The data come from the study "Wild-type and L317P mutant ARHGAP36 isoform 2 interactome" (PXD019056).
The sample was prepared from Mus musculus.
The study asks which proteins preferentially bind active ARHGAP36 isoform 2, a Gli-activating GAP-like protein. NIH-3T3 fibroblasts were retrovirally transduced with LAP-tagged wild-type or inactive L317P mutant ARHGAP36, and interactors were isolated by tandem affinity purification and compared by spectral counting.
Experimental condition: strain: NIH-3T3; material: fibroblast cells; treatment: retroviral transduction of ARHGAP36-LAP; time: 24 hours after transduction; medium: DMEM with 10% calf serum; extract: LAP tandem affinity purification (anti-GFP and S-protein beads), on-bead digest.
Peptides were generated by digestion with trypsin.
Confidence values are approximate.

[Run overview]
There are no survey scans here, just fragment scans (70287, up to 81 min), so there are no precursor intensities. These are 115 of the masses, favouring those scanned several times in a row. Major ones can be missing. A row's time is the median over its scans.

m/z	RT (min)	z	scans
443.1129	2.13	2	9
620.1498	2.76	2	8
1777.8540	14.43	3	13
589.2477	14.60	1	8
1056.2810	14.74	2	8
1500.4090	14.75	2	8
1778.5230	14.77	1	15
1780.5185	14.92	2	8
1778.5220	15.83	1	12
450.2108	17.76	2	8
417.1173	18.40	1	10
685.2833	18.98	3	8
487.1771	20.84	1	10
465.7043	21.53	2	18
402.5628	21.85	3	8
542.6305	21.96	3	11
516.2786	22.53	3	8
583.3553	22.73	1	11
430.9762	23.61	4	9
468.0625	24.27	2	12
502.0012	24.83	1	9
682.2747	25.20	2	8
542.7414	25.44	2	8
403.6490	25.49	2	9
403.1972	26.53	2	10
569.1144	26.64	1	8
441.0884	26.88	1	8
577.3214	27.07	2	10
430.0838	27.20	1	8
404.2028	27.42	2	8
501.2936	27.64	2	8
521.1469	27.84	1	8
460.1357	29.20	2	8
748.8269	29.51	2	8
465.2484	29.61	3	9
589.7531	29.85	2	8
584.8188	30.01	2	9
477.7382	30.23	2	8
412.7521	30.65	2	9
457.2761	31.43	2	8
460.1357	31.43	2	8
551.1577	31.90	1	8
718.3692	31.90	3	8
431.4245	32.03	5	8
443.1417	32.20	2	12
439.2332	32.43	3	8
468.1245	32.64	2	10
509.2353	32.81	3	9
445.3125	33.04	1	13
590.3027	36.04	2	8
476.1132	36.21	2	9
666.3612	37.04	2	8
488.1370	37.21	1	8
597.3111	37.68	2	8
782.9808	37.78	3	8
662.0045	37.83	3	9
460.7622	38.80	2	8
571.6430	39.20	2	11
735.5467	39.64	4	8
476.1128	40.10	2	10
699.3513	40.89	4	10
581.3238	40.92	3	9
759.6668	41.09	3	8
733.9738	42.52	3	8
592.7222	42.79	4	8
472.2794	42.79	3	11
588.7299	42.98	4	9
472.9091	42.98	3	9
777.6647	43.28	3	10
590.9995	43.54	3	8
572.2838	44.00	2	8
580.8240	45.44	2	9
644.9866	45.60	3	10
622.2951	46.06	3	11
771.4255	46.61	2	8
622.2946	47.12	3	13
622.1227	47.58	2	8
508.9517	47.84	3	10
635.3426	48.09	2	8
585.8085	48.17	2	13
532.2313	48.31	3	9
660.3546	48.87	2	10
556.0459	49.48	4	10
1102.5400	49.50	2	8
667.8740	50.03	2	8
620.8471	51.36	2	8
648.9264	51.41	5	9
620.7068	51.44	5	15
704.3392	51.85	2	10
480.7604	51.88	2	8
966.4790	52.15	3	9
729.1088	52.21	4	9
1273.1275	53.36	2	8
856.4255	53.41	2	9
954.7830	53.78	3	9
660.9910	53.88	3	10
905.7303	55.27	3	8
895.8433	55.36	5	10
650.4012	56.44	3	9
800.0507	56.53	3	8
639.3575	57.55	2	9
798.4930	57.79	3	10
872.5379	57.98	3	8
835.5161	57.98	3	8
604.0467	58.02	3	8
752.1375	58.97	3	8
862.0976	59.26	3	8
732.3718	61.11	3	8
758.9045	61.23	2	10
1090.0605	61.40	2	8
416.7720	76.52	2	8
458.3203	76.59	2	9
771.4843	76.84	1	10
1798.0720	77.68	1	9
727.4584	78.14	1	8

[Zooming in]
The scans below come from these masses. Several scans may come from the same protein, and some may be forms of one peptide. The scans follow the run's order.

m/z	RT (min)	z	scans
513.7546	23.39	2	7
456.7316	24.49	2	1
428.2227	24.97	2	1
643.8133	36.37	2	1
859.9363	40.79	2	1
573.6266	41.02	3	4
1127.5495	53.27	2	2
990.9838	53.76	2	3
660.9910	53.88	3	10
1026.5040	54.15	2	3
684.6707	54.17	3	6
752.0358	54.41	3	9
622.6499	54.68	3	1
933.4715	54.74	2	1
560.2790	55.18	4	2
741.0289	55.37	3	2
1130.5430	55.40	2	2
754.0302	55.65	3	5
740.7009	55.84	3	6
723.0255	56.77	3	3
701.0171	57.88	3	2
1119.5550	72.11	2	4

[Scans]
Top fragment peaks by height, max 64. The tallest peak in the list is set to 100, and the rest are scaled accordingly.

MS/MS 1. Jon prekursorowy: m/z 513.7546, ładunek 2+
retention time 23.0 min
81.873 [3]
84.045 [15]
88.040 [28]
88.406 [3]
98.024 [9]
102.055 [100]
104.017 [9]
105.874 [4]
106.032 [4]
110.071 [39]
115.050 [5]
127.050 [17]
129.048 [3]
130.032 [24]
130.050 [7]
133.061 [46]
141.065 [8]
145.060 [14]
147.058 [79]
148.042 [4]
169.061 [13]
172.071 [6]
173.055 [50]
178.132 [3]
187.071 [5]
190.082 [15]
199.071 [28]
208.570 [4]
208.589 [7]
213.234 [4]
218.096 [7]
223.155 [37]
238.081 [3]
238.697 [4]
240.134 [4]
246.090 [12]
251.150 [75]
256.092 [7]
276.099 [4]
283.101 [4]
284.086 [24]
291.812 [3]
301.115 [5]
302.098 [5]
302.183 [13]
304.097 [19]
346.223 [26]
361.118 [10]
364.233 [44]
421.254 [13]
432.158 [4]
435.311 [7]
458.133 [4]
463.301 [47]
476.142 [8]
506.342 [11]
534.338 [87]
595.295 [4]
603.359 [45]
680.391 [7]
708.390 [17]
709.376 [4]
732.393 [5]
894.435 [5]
Best hit: HIIVAC(+71.04)EGN (confidence 99%)
Peak identities: 133.061 [y1], 190.082 [y2], 251.150 [b2], 364.233 [b3], 463.301 [b4], 534.338 [b5], 708.390 [b6], 115.050 [y1-H2O], 172.071 [y2-H2O], 173.055 [y2-NH3], 301.115 [y3-H2O], 302.098 [y3-NH3], 476.142 [y4-NH3], 346.223 [b3-H2O], 223.155 [a2], 506.342 [a5], 680.391 [a6], 169.061 [internal EG-H2O], 187.071 [internal EG], 218.096 [internal AC(+71.04)-CO], 246.090 [internal AC(+71.04)], 276.099 [internal C(+71.04)E-CO], 304.097 [internal C(+71.04)E], 361.118 [internal C(+71.04)EG], 84.045 [imm(E-H2O)], 102.055 [imm(E)], 110.071 [imm(H)]

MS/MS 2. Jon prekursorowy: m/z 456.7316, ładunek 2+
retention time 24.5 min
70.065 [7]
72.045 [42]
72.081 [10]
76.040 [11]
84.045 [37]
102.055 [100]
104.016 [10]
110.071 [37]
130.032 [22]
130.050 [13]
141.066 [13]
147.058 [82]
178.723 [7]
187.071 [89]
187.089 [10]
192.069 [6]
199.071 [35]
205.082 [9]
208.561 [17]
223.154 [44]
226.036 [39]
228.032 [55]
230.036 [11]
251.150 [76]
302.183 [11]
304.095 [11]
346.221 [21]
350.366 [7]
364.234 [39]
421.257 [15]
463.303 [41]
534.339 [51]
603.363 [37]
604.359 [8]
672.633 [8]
Compared with scan 1, the neutral mass is about 114.05 Da lighter. The peaks in common include scan 1's b2, b3, b4 and b5. Moved by the same mass: that scan's y2 to 76.040 (y1 here).
Best hit: HIIVAC(+71.04)EG (confidence 99%)
Peak identities: 76.040 [y1], 205.082 [y2], 251.150 [b2], 364.234 [b3], 463.303 [b4], 534.339 [b5], 187.071 [y2-H2O], 346.221 [b3-H2O], 223.154 [a2], 304.095 [internal C(+71.04)E], 72.081 [imm(V)], 84.045 [imm(E-H2O)], 102.055 [imm(E)], 110.071 [imm(H)]

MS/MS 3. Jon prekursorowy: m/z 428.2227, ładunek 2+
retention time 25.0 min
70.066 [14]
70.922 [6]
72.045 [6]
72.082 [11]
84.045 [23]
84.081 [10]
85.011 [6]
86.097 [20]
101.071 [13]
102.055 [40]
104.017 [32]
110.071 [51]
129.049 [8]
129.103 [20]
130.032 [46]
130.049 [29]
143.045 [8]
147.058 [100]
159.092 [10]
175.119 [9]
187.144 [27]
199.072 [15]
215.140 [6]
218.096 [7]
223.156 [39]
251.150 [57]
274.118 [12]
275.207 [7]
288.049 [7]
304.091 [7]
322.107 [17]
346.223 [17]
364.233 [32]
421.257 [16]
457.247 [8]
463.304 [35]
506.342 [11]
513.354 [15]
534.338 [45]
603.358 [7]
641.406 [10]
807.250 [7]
Compared with scan 2, the neutral mass is about 57.02 Da lighter. The peaks in common include that scan's b2, b3, b4 and b5.
Best hit: HIIVAC(+71.04)E (confidence 85%)
Peak identities: 322.107 [y2], 251.150 [b2], 364.233 [b3], 463.304 [b4], 534.338 [b5], 130.049 [y1-H2O], 304.091 [y2-H2O], 346.223 [b3-H2O], 223.156 [a2], 506.342 [a5], 72.082 [imm(V)], 84.045 [imm(E-H2O)], 86.097 [imm(L/I)], 102.055 [imm(E)], 110.071 [imm(H)]

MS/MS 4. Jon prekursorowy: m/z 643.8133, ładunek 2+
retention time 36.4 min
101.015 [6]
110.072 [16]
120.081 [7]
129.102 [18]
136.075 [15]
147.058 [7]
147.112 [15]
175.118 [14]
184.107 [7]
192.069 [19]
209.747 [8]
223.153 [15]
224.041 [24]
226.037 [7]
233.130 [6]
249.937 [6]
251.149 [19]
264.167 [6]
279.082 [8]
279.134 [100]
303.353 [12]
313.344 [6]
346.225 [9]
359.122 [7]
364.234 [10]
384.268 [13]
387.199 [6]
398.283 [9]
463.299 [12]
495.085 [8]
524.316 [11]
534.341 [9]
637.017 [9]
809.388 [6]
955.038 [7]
Against scan 1, this peptide measures about 260.12 Da heavier. Recurring here: that scan's b2, b3, b4 and b5.
Best hit: HIIVAC(+71.04)EGNPY (confidence 99%)
Peak identities: 279.134 [y2], 251.149 [b2], 364.234 [b3], 463.299 [b4], 534.341 [b5], 346.225 [b3-H2O], 223.153 [a2], 110.072 [imm(H)], 136.075 [imm(Y)]

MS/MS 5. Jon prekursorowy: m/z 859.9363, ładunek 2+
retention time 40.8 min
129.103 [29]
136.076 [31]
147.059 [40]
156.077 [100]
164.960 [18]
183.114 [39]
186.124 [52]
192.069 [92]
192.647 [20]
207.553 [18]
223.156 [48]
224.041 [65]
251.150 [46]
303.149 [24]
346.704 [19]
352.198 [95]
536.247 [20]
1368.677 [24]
Best hit: HIIVAC(+71.04)EGNPYVPVH (confidence 50%)
Peak identities: 156.077 [y1], 352.198 [y3], 251.150 [b2], 223.156 [a2], 136.076 [imm(Y)]

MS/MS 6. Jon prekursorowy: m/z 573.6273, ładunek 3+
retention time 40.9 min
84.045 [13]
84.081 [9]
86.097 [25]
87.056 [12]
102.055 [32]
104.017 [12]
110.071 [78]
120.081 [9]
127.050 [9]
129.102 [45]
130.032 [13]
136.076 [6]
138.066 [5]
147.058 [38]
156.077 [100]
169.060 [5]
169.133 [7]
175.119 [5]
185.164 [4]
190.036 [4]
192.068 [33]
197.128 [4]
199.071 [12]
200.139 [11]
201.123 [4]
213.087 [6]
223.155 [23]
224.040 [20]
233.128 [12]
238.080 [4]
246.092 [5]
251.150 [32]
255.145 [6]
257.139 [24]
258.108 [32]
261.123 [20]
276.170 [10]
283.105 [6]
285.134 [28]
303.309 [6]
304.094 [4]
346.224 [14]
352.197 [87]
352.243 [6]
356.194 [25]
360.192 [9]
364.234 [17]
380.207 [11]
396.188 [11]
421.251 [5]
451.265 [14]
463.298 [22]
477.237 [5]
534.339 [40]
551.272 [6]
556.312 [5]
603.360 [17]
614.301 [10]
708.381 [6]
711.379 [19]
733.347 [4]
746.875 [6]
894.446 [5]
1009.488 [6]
Against scan 4, the neutral mass is about 432.25 Da heavier. Shared peaks include scan 4's b2, b3, b4 and b5. Shifted by that mass: that scan's y2 to 711.379 (y6 here).
Best hit: HIIVAC(+71.04)EGNPYVPVH (confidence 99%)
Peak identities: 156.077 [y1], 255.145 [y2], 352.197 [y3], 451.265 [y4], 711.379 [y6], 356.194 [y6^2+], 251.150 [b2], 364.234 [b3], 463.298 [b4], 534.339 [b5], 708.381 [b6], 894.446 [b8], 138.066 [y1-H2O], 346.224 [b3-H2O], 223.155 [a2], 169.133 [internal VP-CO], 197.128 [internal VP], 233.128 [internal PY-CO], 246.092 [internal AC(+71.04)], 261.123 [internal PY], 304.094 [internal C(+71.04)E], 360.192 [internal PYV], 556.312 [internal PYVPV], 84.045 [imm(E-H2O)], 86.097 [imm(L/I)], 87.056 [imm(N)], 102.055 [imm(E)], 110.071 [imm(H)], 136.076 [imm(Y)]

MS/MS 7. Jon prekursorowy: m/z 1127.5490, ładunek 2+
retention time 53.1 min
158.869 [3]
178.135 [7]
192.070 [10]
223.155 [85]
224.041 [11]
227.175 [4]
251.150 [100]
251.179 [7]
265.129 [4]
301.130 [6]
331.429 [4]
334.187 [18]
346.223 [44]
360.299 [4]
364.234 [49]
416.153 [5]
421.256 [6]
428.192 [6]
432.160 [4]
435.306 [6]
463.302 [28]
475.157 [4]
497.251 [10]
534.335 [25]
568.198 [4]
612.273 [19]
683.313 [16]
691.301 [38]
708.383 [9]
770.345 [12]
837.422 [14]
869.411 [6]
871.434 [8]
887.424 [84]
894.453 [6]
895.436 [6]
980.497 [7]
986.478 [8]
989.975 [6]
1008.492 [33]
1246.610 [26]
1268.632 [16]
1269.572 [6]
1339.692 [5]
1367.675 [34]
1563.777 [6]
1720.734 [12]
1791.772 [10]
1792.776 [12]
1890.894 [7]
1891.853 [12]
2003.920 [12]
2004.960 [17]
Against scan 6, this peptide measures about 535.22 Da heavier. Recurring here: scan 6's b2, b3, b4, b5, b6 and b8. Moved by the same mass: that scan's y1 to 691.301 (y6 here), y3 to 887.424 (y8 here), y4 to 986.478 (y9 here), y6 to 1246.610 (y11 here).
Best hit: HIIVAC(+71.04)EGNPYVPVH(+15.99)FDASV (confidence 70%)
Peak identities: 691.301 [y6], 887.424 [y8], 986.478 [y9], 1246.610 [y11], 1720.734 [y15], 1791.772 [y16], 1890.894 [y17], 2003.920 [y18], 251.150 [b2], 364.234 [b3], 463.302 [b4], 534.335 [b5], 708.383 [b6], 837.422 [b7], 894.453 [b8], 1008.492 [b9], 1268.632 [b11], 1367.675 [b12], 1563.777 [b14], 989.975 [b17^2+], 869.411 [y8-H2O], 346.223 [b3-H2O], 223.155 [a2], 435.306 [a4], 980.497 [a9], 227.175 [internal II], 301.130 [internal H(+15.99)F], 416.153 [internal H(+15.99)FD], 475.157 [internal C(+71.04)EGN], 497.251 [internal PVH(+15.99)F], 612.273 [internal PVH(+15.99)FD], 683.313 [internal PVH(+15.99)FDA], 1792.776 [y16 13C]

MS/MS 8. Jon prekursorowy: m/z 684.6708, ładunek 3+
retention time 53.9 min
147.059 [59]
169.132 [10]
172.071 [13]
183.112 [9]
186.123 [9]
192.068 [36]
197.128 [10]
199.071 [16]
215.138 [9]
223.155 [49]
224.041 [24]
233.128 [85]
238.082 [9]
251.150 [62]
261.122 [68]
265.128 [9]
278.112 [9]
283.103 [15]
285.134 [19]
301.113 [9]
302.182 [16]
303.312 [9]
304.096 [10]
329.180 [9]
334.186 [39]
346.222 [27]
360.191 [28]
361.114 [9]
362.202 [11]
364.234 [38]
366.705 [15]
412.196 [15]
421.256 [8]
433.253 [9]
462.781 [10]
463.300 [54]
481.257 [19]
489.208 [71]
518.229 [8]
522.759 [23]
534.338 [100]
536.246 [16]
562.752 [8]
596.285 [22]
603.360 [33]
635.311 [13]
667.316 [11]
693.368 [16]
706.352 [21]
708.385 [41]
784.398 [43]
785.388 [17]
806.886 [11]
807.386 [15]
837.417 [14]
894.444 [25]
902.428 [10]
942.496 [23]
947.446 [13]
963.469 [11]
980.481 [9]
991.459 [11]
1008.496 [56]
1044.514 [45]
Compared with scan 6, this peptide measures about 333.13 Da heavier. Recurring here: that scan's b2, b3, b4, b5, b6 and b8. Moved by the same mass, divided by the ion's charge: that scan's y1 to 489.208 (y4 here), y4 to 784.398 (y7 here), y6 to 1044.514 (y9 here), y6^2+ to 522.759 (y9^2+ here).
Best hit: HIIVAC(+71.04)EGNPYVPVHFDA (confidence 99%)
Peak identities: 489.208 [y4], 784.398 [y7], 947.446 [y8], 1044.514 [y9], 522.759 [y9^2+], 251.150 [b2], 364.234 [b3], 463.300 [b4], 534.338 [b5], 708.385 [b6], 837.417 [b7], 894.444 [b8], 1008.496 [b9], 667.316 [y6-H2O], 346.222 [b3-H2O], 991.459 [b9-NH3], 223.155 [a2], 169.132 [internal VP-CO], 172.071 [internal GN], 197.128 [internal VP], 233.128 [internal PY-CO], 261.122 [internal PY], 283.103 [internal EGN-H2O], 285.134 [internal HF], 301.113 [internal EGN], 304.096 [internal C(+71.04)E], 334.186 [internal PVH], 360.191 [internal PYV], 361.114 [internal C(+71.04)EG], 433.253 [internal VPVH], 481.257 [internal PVHF], 596.285 [internal PVHFD], 693.368 [internal PYVPVH]

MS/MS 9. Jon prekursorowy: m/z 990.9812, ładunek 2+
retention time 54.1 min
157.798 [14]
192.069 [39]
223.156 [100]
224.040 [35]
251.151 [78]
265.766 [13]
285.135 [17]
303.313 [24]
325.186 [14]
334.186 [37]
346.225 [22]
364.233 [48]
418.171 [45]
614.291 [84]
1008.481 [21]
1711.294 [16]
Compared with scan 8, this peptide measures about 71.04 Da lighter. The peaks in common include scan 8's b2, b3 and b9. Shifted by that mass: scan 8's y4 to 418.171 (y3 here).
Best hit: HIIVAC(+71.04)EGNPYVPVHFD (confidence 90%)
Peak identities: 418.171 [y3], 614.291 [y5], 251.151 [b2], 364.233 [b3], 1008.481 [b9], 346.225 [b3-H2O], 223.156 [a2], 285.135 [internal HF], 334.186 [internal PVH]

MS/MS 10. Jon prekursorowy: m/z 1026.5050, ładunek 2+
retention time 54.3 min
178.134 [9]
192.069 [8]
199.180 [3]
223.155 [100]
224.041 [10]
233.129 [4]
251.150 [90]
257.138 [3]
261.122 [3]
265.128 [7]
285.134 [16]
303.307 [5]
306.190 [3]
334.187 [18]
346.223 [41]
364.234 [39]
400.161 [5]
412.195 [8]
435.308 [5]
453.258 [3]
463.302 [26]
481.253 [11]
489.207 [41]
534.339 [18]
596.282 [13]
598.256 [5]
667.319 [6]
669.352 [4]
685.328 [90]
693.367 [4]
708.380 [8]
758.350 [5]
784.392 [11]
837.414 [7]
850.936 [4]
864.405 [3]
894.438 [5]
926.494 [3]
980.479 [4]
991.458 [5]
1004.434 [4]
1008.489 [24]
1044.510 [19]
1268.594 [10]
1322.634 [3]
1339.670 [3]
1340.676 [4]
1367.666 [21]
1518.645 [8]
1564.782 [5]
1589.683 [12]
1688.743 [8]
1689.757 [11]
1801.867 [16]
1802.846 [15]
The same neutral mass as scan 8, at another charge and at about the same time. Shared peaks include that scan's b5, b6, b7, b8, b9, y4, y7 and y9.
Best hit: HIIVAC(+71.04)EGNPYVPVHFDA (confidence 99%)
Peak identities: 489.207 [y4], 685.328 [y6], 784.392 [y7], 1044.510 [y9], 1518.645 [y13], 1589.683 [y14], 1688.743 [y15], 1801.867 [y16], 251.150 [b2], 364.234 [b3], 463.302 [b4], 534.339 [b5], 708.380 [b6], 837.414 [b7], 894.438 [b8], 1008.489 [b9], 1268.594 [b11], 1367.666 [b12], 850.936 [b15^2+], 667.319 [y6-H2O], 346.223 [b3-H2O], 991.458 [b9-NH3], 223.155 [a2], 435.308 [a4], 1339.670 [a12], 233.129 [internal PY-CO], 257.138 [internal HF-CO], 261.122 [internal PY], 285.134 [internal HF], 334.187 [internal PVH], 400.161 [internal HFD], 481.253 [internal PVHF], 596.282 [internal PVHFD], 693.367 [internal PYVPVH], 1340.676 [a12 13C], 1689.757 [y15 13C]

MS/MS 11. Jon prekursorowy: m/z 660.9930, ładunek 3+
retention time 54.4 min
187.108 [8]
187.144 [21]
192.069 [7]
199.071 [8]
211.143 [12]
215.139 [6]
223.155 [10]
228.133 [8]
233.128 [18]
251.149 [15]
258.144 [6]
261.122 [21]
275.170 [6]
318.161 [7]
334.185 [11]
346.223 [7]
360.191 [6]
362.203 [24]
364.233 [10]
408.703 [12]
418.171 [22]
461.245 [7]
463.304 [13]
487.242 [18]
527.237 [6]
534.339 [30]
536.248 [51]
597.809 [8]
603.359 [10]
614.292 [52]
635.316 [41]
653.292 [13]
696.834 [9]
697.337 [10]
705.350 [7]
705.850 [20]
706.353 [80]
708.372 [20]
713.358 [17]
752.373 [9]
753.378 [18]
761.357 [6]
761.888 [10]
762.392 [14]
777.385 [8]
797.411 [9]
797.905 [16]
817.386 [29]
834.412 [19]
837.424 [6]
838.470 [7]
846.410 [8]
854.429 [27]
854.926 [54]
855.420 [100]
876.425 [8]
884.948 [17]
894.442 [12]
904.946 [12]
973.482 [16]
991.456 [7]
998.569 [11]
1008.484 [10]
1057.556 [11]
The same neutral mass as scan 9, in a different charge state and at about the same time. Recurring here: that scan's b2, b3, b9, y3 and y5.
Best hit: HIIVAC(+71.04)EGNPYVPVHFD (confidence 99%)
Peak identities: 418.171 [y3], 614.292 [y5], 713.358 [y6], 876.425 [y7], 973.482 [y8], 487.242 [y8^2+], 251.149 [b2], 364.233 [b3], 463.304 [b4], 534.339 [b5], 837.424 [b7], 894.442 [b8], 1008.484 [b9], 346.223 [b3-H2O], 991.456 [b9-NH3], 223.155 [a2], 334.185 [internal PVH], 360.191 [internal PYV]

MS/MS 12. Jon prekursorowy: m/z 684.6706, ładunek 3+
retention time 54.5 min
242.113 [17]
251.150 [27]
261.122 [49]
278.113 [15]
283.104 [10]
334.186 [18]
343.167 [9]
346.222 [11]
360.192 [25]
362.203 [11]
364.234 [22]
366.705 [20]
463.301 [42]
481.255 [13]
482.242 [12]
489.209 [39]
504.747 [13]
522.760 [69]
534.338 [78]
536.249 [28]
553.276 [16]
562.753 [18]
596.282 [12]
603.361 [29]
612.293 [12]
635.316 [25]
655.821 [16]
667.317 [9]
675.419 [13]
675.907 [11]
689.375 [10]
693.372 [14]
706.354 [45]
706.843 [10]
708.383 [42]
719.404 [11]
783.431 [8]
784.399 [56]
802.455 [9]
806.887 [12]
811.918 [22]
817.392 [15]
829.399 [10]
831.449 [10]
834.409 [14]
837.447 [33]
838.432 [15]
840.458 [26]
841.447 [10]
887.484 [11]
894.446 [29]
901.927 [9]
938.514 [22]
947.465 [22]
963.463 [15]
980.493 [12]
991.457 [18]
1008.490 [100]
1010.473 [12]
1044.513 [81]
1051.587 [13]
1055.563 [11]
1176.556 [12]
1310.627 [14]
Same precursor as scan 8. The peaks in common include scan 8's b6, b8, b9, y4, y7, y8, y9 and y9^2+.
Best hit: HIIVAC(+71.04)EGNPYVPVHFDA (confidence 99%)
Peak identities: 489.209 [y4], 343.167 [y6^2+], 784.399 [y7], 947.465 [y8], 1044.513 [y9], 522.760 [y9^2+], 251.150 [b2], 364.234 [b3], 463.301 [b4], 534.338 [b5], 708.383 [b6], 894.446 [b8], 1008.490 [b9], 504.747 [b9^2+], 553.276 [b10^2+], 667.317 [y6-H2O], 346.222 [b3-H2O], 991.457 [b9-NH3], 980.493 [a9], 261.122 [internal PY], 334.186 [internal PVH], 360.192 [internal PYV], 481.255 [internal PVHF], 596.282 [internal PVHFD], 693.372 [internal PYVPVH]

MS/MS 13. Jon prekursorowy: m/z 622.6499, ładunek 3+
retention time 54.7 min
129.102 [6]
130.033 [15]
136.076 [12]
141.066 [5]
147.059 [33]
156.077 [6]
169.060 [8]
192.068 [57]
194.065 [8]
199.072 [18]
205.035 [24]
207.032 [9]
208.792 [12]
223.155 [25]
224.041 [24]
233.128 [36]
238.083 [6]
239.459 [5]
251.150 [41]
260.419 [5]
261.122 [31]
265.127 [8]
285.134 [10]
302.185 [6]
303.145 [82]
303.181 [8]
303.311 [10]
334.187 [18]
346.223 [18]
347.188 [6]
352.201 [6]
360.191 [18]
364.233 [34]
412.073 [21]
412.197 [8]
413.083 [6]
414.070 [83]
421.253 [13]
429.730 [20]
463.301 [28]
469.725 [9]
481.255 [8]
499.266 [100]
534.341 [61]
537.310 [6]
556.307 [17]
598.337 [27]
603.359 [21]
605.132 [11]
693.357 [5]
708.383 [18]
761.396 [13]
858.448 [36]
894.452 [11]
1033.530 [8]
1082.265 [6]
Compared with scan 9, the neutral mass is about 115.02 Da lighter. Recurring here: that scan's b2 and b3. Shifted by that mass: that scan's y3 to 303.145 (y2 here), y5 to 499.266 (y4 here).
Best hit: HIIVAC(+71.04)EGNPYVPVHF (confidence 99%)
Peak identities: 303.145 [y2], 499.266 [y4], 598.337 [y5], 761.396 [y6], 858.448 [y7], 429.730 [y7^2+], 251.150 [b2], 364.233 [b3], 463.301 [b4], 534.341 [b5], 708.383 [b6], 894.452 [b8], 285.134 [y2-H2O], 481.255 [y4-H2O], 346.223 [b3-H2O], 223.155 [a2], 233.128 [internal PY-CO], 261.122 [internal PY], 334.187 [internal PVH], 360.191 [internal PYV], 136.076 [imm(Y)]

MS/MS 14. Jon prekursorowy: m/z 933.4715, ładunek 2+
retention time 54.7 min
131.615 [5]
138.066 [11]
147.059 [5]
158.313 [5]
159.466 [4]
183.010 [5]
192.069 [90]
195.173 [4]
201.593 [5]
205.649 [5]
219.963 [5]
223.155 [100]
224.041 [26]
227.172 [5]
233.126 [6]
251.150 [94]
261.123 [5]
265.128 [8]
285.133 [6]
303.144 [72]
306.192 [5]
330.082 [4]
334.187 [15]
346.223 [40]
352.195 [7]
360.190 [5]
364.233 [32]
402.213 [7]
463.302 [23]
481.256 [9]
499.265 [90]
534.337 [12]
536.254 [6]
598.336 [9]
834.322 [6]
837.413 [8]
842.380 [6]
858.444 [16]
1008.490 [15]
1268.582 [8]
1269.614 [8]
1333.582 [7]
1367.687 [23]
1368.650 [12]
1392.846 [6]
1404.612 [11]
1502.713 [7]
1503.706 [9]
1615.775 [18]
The same neutral mass as scan 13, in a different charge state and at about the same time. The peaks in common include scan 13's b2, b3, b4, b5, y2, y4, y5 and y7.
Best hit: HIIVAC(+71.04)EGNPYVPVHF (confidence 99%)
Peak identities: 303.144 [y2], 402.213 [y3], 499.265 [y4], 598.336 [y5], 858.444 [y7], 1502.713 [y13], 1615.775 [y14], 251.150 [b2], 364.233 [b3], 463.302 [b4], 534.337 [b5], 1008.490 [b9], 1367.687 [b12], 285.133 [y2-H2O], 481.256 [y4-H2O], 346.223 [b3-H2O], 223.155 [a2], 227.172 [internal II], 233.126 [internal PY-CO], 261.123 [internal PY], 334.187 [internal PVH], 360.190 [internal PYV], 1503.706 [y13 13C]

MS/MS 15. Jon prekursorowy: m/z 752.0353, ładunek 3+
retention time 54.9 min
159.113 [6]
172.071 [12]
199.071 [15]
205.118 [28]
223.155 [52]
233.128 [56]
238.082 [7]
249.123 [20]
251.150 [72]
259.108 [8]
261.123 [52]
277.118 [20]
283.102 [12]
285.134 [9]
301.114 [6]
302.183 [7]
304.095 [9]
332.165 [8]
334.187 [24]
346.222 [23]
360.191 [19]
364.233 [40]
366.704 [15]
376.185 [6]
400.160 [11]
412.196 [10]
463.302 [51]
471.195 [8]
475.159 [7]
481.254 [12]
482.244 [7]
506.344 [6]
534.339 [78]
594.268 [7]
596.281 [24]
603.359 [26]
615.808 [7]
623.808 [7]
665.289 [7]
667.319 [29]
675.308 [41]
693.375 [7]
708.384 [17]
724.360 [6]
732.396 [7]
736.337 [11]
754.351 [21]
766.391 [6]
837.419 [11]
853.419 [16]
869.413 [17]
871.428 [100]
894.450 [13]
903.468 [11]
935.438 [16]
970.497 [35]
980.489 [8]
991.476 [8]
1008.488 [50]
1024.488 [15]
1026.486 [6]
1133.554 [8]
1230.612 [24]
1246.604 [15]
Against scan 10, the neutral mass is about 202.09 Da heavier. Shared peaks include that scan's b2, b3, b4, b5, b6, b7, b8 and b9. Moved by the same mass: scan 10's y9 to 1246.604 (y11 here).
Best hit: HIIVAC(+71.04)EGNP(+15.99)YVPVHFDASV (confidence 75%)
Peak identities: 205.118 [y2], 675.308 [y6], 871.428 [y8], 970.497 [y9], 1133.554 [y10], 1246.604 [y11], 623.808 [y11^2+], 251.150 [b2], 364.233 [b3], 463.302 [b4], 534.339 [b5], 708.384 [b6], 837.419 [b7], 894.450 [b8], 1008.488 [b9], 853.419 [y8-H2O], 346.222 [b3-H2O], 223.155 [a2], 506.344 [a5], 980.489 [a9], 172.071 [internal GN], 249.123 [internal P(+15.99)Y-CO], 277.118 [internal P(+15.99)Y], 283.102 [internal EGN-H2O], 285.134 [internal HF], 301.114 [internal EGN], 304.095 [internal C(+71.04)E], 334.187 [internal PVH], 360.191 [internal YVP], 376.185 [internal P(+15.99)YV], 400.160 [internal HFD], 471.195 [internal HFDA], 475.159 [internal C(+71.04)EGN], 481.254 [internal PVHF], 596.281 [internal PVHFD], 667.319 [internal PVHFDA]

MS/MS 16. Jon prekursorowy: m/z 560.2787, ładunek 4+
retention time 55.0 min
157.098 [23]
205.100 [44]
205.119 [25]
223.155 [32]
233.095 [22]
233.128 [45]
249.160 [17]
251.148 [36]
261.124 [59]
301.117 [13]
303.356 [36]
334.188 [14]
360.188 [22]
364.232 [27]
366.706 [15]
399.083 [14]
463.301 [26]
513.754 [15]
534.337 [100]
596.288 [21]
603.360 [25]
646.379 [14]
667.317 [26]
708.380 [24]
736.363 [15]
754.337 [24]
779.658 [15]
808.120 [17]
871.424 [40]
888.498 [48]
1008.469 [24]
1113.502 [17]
Relative to scan 10, this peptide measures about 186.09 Da heavier. Shared peaks include scan 10's b2, b3, b4, b5 and b6. Moved by the same mass: that scan's y6 to 871.424 (y8 here).
Best hit: HIIVAC(+71.04)EGNPYVPVHFDASV (confidence 90%)
Peak identities: 205.119 [y2], 871.424 [y8], 251.148 [b2], 364.232 [b3], 463.301 [b4], 534.337 [b5], 708.380 [b6], 223.155 [a2], 334.188 [internal PVH], 360.188 [internal PYV], 667.317 [internal PVHFDA]

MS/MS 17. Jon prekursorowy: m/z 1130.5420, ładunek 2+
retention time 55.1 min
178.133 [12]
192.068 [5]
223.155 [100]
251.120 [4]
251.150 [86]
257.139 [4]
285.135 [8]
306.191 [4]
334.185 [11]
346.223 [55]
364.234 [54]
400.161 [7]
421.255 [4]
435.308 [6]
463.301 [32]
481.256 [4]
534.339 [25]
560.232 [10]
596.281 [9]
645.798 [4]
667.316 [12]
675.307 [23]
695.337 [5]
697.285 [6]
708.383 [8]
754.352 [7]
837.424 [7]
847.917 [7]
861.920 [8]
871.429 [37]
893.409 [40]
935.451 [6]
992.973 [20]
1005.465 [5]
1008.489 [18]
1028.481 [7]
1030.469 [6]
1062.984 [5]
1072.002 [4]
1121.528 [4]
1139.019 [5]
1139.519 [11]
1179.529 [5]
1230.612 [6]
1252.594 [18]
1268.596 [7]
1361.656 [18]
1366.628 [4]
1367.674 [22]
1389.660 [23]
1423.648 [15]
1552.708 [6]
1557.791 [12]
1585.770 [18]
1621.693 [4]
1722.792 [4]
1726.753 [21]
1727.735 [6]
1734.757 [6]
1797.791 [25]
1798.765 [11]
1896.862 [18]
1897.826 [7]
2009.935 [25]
Best hit: unknown

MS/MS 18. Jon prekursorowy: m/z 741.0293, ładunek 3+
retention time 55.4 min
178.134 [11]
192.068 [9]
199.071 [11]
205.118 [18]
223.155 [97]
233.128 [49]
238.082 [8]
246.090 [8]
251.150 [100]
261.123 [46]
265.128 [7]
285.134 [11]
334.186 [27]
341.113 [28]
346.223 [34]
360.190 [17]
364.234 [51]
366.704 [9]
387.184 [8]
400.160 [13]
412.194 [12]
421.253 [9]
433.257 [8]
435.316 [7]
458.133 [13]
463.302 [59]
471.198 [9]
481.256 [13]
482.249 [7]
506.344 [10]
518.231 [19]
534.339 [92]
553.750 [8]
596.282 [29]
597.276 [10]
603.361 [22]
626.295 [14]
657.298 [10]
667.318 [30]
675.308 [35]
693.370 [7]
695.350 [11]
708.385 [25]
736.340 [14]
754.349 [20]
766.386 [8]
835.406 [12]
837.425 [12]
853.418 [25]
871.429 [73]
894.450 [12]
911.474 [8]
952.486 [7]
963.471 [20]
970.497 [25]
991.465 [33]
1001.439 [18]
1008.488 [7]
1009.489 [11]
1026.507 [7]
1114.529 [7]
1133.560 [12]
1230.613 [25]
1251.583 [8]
Against scan 16, this peptide measures about 17.02 Da lighter. Recurring here: that scan's b2, b3, b4, b5, b6, y2 and y8.
Best hit: HIIVAC(+71.04)EGN(-17.03)PYVPVHFDASV (confidence 75%)
Peak identities: 205.118 [y2], 675.308 [y6], 871.429 [y8], 970.497 [y9], 1133.560 [y10], 1230.613 [y11], 251.150 [b2], 364.234 [b3], 463.302 [b4], 534.339 [b5], 708.385 [b6], 837.425 [b7], 894.450 [b8], 991.465 [b9], 1251.583 [b11], 626.295 [b11^2+], 657.298 [y6-H2O], 853.418 [y8-H2O], 952.486 [y9-H2O], 346.223 [b3-H2O], 667.318 [b12-NH3^2+], 223.155 [a2], 506.344 [a5], 963.471 [a9], 233.128 [internal PY-CO], 246.090 [internal AC(+71.04)], 261.123 [internal PY], 285.134 [internal HF], 334.186 [internal PVH], 360.190 [internal PYV], 400.160 [internal HFD], 433.257 [internal VPVH], 458.133 [internal C(+71.04)EGN(-17.03)], 471.198 [internal HFDA], 481.256 [internal PVHF], 596.282 [internal PVHFD], 693.370 [internal PYVPVH]

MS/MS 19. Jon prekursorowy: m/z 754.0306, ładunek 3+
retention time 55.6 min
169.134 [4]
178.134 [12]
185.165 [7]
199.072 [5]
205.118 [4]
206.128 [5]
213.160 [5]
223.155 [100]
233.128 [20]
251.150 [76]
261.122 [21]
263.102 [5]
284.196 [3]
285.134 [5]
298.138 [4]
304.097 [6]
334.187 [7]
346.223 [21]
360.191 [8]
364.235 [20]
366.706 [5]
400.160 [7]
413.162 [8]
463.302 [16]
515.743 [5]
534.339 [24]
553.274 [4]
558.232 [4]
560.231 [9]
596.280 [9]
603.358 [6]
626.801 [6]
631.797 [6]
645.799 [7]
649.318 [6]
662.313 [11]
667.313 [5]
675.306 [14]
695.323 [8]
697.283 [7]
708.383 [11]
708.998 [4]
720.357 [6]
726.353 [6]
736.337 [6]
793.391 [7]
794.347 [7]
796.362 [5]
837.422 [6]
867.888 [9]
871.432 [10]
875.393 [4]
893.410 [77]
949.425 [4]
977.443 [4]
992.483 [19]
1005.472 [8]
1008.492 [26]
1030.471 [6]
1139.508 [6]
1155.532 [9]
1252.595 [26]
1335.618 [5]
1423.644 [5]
Compared with scan 16, this peptide measures about 21.98 Da heavier. Shared peaks include that scan's b2, b3, b4, b5, b6 and y2. Shifted by that mass: that scan's y8 to 893.410.
Best hit: HIIVAC(+71.04)EGNPYVPVHFDASV, carrying a sodium ion in place of a proton (+21.982 Da) at an undetermined site (confidence 90%)
Peak identities: 205.118 [y2], 413.162 [y4], 560.231 [y5], 697.283 [y6], 796.362 [y7], 893.410 [y8], 992.483 [y9], 1155.532 [y10], 1252.595 [y11], 626.801 [y11^2+], 1423.644 [y13], 1005.472 [y18^2+], 251.150 [b2], 364.235 [b3], 463.302 [b4], 534.339 [b5], 708.383 [b6], 837.422 [b7], 1008.492 [b9], 553.274 [b10^2+], 875.393 [y8-H2O], 675.306 [y12-NH3^2+], 346.223 [b3-H2O], 223.155 [a2], 185.165 [internal IV-CO], 213.160 [internal IV], 233.128 [internal PY-CO], 261.122 [internal PY], 284.196 [internal IVA], 285.134 [internal HF], 304.097 [internal C(+71.04)E], 334.187 [internal PVH], 360.191 [internal PYV]

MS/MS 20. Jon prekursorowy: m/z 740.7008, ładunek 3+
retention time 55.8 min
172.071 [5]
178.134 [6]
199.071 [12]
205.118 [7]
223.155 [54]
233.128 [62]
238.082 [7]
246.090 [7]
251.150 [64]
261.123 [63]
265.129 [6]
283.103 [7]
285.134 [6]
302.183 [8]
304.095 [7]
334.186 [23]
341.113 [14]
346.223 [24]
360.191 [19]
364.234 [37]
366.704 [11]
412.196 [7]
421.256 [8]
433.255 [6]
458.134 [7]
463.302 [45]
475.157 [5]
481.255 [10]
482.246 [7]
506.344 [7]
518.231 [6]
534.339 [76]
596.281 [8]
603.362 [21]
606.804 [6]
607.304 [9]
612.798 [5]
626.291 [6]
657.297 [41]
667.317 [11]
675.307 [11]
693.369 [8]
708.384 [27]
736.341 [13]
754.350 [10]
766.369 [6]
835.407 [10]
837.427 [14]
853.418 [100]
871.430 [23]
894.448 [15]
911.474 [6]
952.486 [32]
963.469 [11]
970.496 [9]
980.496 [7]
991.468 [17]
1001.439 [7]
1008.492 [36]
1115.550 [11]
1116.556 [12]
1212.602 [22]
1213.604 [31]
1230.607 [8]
Best hit: no peptide assigned

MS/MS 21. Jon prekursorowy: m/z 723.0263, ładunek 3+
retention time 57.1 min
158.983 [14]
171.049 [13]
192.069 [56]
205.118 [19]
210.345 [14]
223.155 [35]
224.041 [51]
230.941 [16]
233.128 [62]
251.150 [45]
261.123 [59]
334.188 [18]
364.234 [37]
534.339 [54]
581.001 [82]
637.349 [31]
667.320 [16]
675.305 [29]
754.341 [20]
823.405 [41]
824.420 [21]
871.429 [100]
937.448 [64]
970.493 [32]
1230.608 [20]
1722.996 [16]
Compared with scan 16, the neutral mass is about 71.03 Da lighter. Recurring here: that scan's b2, b3, b5, y2 and y8. Moved by the same mass: that scan's b6 to 637.349.
Best hit: HIIVACEGNPYVPVHFDASV (confidence 99%)
Peak identities: 205.118 [y2], 675.305 [y6], 871.429 [y8], 970.493 [y9], 1230.608 [y11], 251.150 [b2], 364.234 [b3], 534.339 [b5], 637.349 [b6], 823.405 [b8], 937.448 [b9], 223.155 [a2], 233.128 [internal PY-CO], 261.123 [internal PY], 334.188 [internal PVH], 667.320 [internal PVHFDA]

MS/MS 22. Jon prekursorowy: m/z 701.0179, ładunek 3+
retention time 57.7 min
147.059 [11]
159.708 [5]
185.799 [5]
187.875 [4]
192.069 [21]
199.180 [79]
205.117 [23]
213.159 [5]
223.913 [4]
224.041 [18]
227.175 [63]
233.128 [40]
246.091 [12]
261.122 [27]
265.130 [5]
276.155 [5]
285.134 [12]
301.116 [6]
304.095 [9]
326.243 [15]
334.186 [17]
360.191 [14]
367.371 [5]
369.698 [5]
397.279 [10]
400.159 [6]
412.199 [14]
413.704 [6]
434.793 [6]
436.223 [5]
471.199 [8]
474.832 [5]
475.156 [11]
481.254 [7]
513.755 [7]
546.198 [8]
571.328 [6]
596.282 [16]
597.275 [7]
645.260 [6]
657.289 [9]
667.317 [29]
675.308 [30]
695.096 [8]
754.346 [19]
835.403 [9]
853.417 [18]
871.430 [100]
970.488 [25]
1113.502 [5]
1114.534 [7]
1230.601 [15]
Relative to scan 21, this peptide measures about 66.03 Da lighter. The peaks in common include that scan's y2, y6 and y9. Shifted by that mass: scan 21's b6 to 571.328 (b5 here), b9 to 871.430 (b8 here).
Best hit: IIVAC(+71.04)EGNPYVPVHFDASV (confidence 99%)
Peak identities: 205.117 [y2], 276.155 [y3], 675.308 [y6], 436.223 [y8^2+], 970.488 [y9], 227.175 [b2], 326.243 [b3], 397.279 [b4], 571.328 [b5], 871.430 [b8], 1230.601 [b11], 657.289 [y6-H2O], 853.417 [b8-H2O], 1114.534 [b10-NH3], 199.180 [a2], 213.159 [internal IV], 233.128 [internal PY-CO], 246.091 [internal AC(+71.04)], 261.122 [internal PY], 285.134 [internal HF], 301.116 [internal EGN], 304.095 [internal C(+71.04)E], 334.186 [internal PVH], 360.191 [internal PYV], 400.159 [internal HFD], 471.199 [internal HFDA], 475.156 [internal C(+71.04)EGN], 481.254 [internal PVHF], 596.282 [internal PVHFD], 667.317 [internal PVHFDA]

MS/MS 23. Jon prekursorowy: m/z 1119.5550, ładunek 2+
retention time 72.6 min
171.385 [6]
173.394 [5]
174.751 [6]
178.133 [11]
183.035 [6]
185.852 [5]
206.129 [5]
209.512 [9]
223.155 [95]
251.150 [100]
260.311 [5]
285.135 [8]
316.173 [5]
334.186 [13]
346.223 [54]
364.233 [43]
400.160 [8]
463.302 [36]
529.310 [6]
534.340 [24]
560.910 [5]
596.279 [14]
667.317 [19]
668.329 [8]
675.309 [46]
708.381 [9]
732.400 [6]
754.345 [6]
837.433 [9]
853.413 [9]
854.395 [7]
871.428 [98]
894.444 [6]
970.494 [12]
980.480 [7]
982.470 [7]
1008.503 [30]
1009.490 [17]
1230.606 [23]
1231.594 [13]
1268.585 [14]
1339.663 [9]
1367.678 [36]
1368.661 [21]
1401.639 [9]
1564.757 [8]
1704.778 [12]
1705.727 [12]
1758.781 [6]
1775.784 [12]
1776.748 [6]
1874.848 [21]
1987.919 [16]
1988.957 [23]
The same neutral mass as scan 16, at another charge, but 18 min later. Shared peaks include that scan's b2, b3, b4, b5, b6 and y8.
Best hit: HIIVAC(+71.04)EGNPYVPVHFDASV (confidence 99%)
Peak identities: 675.309 [y6], 871.428 [y8], 970.494 [y9], 1230.606 [y11], 1704.778 [y15], 1775.784 [y16], 1874.848 [y17], 1987.919 [y18], 251.150 [b2], 364.233 [b3], 463.302 [b4], 534.340 [b5], 708.381 [b6], 837.433 [b7], 894.444 [b8], 1008.503 [b9], 1268.585 [b11], 1367.678 [b12], 853.413 [y8-H2O], 1758.781 [y16-NH3], 346.223 [b3-H2O], 223.155 [a2], 285.135 [internal HF], 334.186 [internal PVH], 400.160 [internal HFD], 596.279 [internal PVHFD], 667.317 [internal PVHFDA]

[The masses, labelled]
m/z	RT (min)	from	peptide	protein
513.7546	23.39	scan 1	HIIVAC(+71.04)EGN	RNASE1 of Bos taurus, a contaminant
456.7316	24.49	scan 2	HIIVAC(+71.04)EG	RNASE1 of Bos taurus, a contaminant
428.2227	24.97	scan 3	HIIVAC(+71.04)E	RNASE1 of Bos taurus, a contaminant
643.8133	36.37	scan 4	HIIVAC(+71.04)EGNPY	RNASE1 of Bos taurus, a contaminant
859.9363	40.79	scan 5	HIIVAC(+71.04)EGNPYVPVH (uncertain)	RNASE1 of Bos taurus, a contaminant, if the peptide is right
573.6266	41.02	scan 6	HIIVAC(+71.04)EGNPYVPVH	RNASE1 of Bos taurus, a contaminant
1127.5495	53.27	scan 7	HIIVAC(+71.04)EGNPYVPVH(+15.99)FDASV (uncertain)	RNASE1 of Bos taurus, a contaminant, if the peptide is right
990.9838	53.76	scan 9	HIIVAC(+71.04)EGNPYVPVHFD	RNASE1 of Bos taurus, a contaminant
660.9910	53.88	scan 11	HIIVAC(+71.04)EGNPYVPVHFD	RNASE1 of Bos taurus, a contaminant
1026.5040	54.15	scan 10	HIIVAC(+71.04)EGNPYVPVHFDA	RNASE1 of Bos taurus, a contaminant
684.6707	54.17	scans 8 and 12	HIIVAC(+71.04)EGNPYVPVHFDA	RNASE1 of Bos taurus, a contaminant
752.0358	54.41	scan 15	HIIVAC(+71.04)EGNP(+15.99)YVPVHFDASV (uncertain)	RNASE1 of Bos taurus, a contaminant, if the peptide is right
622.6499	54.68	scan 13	HIIVAC(+71.04)EGNPYVPVHF	RNASE1 of Bos taurus, a contaminant
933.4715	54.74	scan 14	HIIVAC(+71.04)EGNPYVPVHF	RNASE1 of Bos taurus, a contaminant
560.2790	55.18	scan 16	HIIVAC(+71.04)EGNPYVPVHFDASV	RNASE1 of Bos taurus, a contaminant
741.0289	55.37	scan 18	HIIVAC(+71.04)EGN(-17.03)PYVPVHFDASV (uncertain)	RNASE1 of Bos taurus, a contaminant, if the peptide is right
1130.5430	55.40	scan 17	not assigned	-
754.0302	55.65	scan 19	HIIVAC(+71.04)EGNPYVPVHFDASV with a sodium ion in place of a proton (+21.982 Da) (unlocalised)	RNASE1 of Bos taurus, a contaminant
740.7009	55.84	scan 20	not assigned	-
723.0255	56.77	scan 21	HIIVACEGNPYVPVHFDASV	RNASE1 of Bos taurus, a contaminant
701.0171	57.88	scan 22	IIVAC(+71.04)EGNPYVPVHFDASV	RNASE1 of Bos taurus, a contaminant
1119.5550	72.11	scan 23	HIIVAC(+71.04)EGNPYVPVHFDASV	RNASE1 of Bos taurus, a contaminant

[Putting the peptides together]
- Scans 1, 2, 3, 4, 6, 8, 9, 10, 11, 12, 13, 14, 16, 19, 21, 22 and 23: 10 peptides of Ribonuclease pancreatic (RNASE1, P61823, Bos taurus), a common contaminant. These scans cover residues 131-150 of its 150 residues. Scans 5, 7, 15 and 18 may belong here too.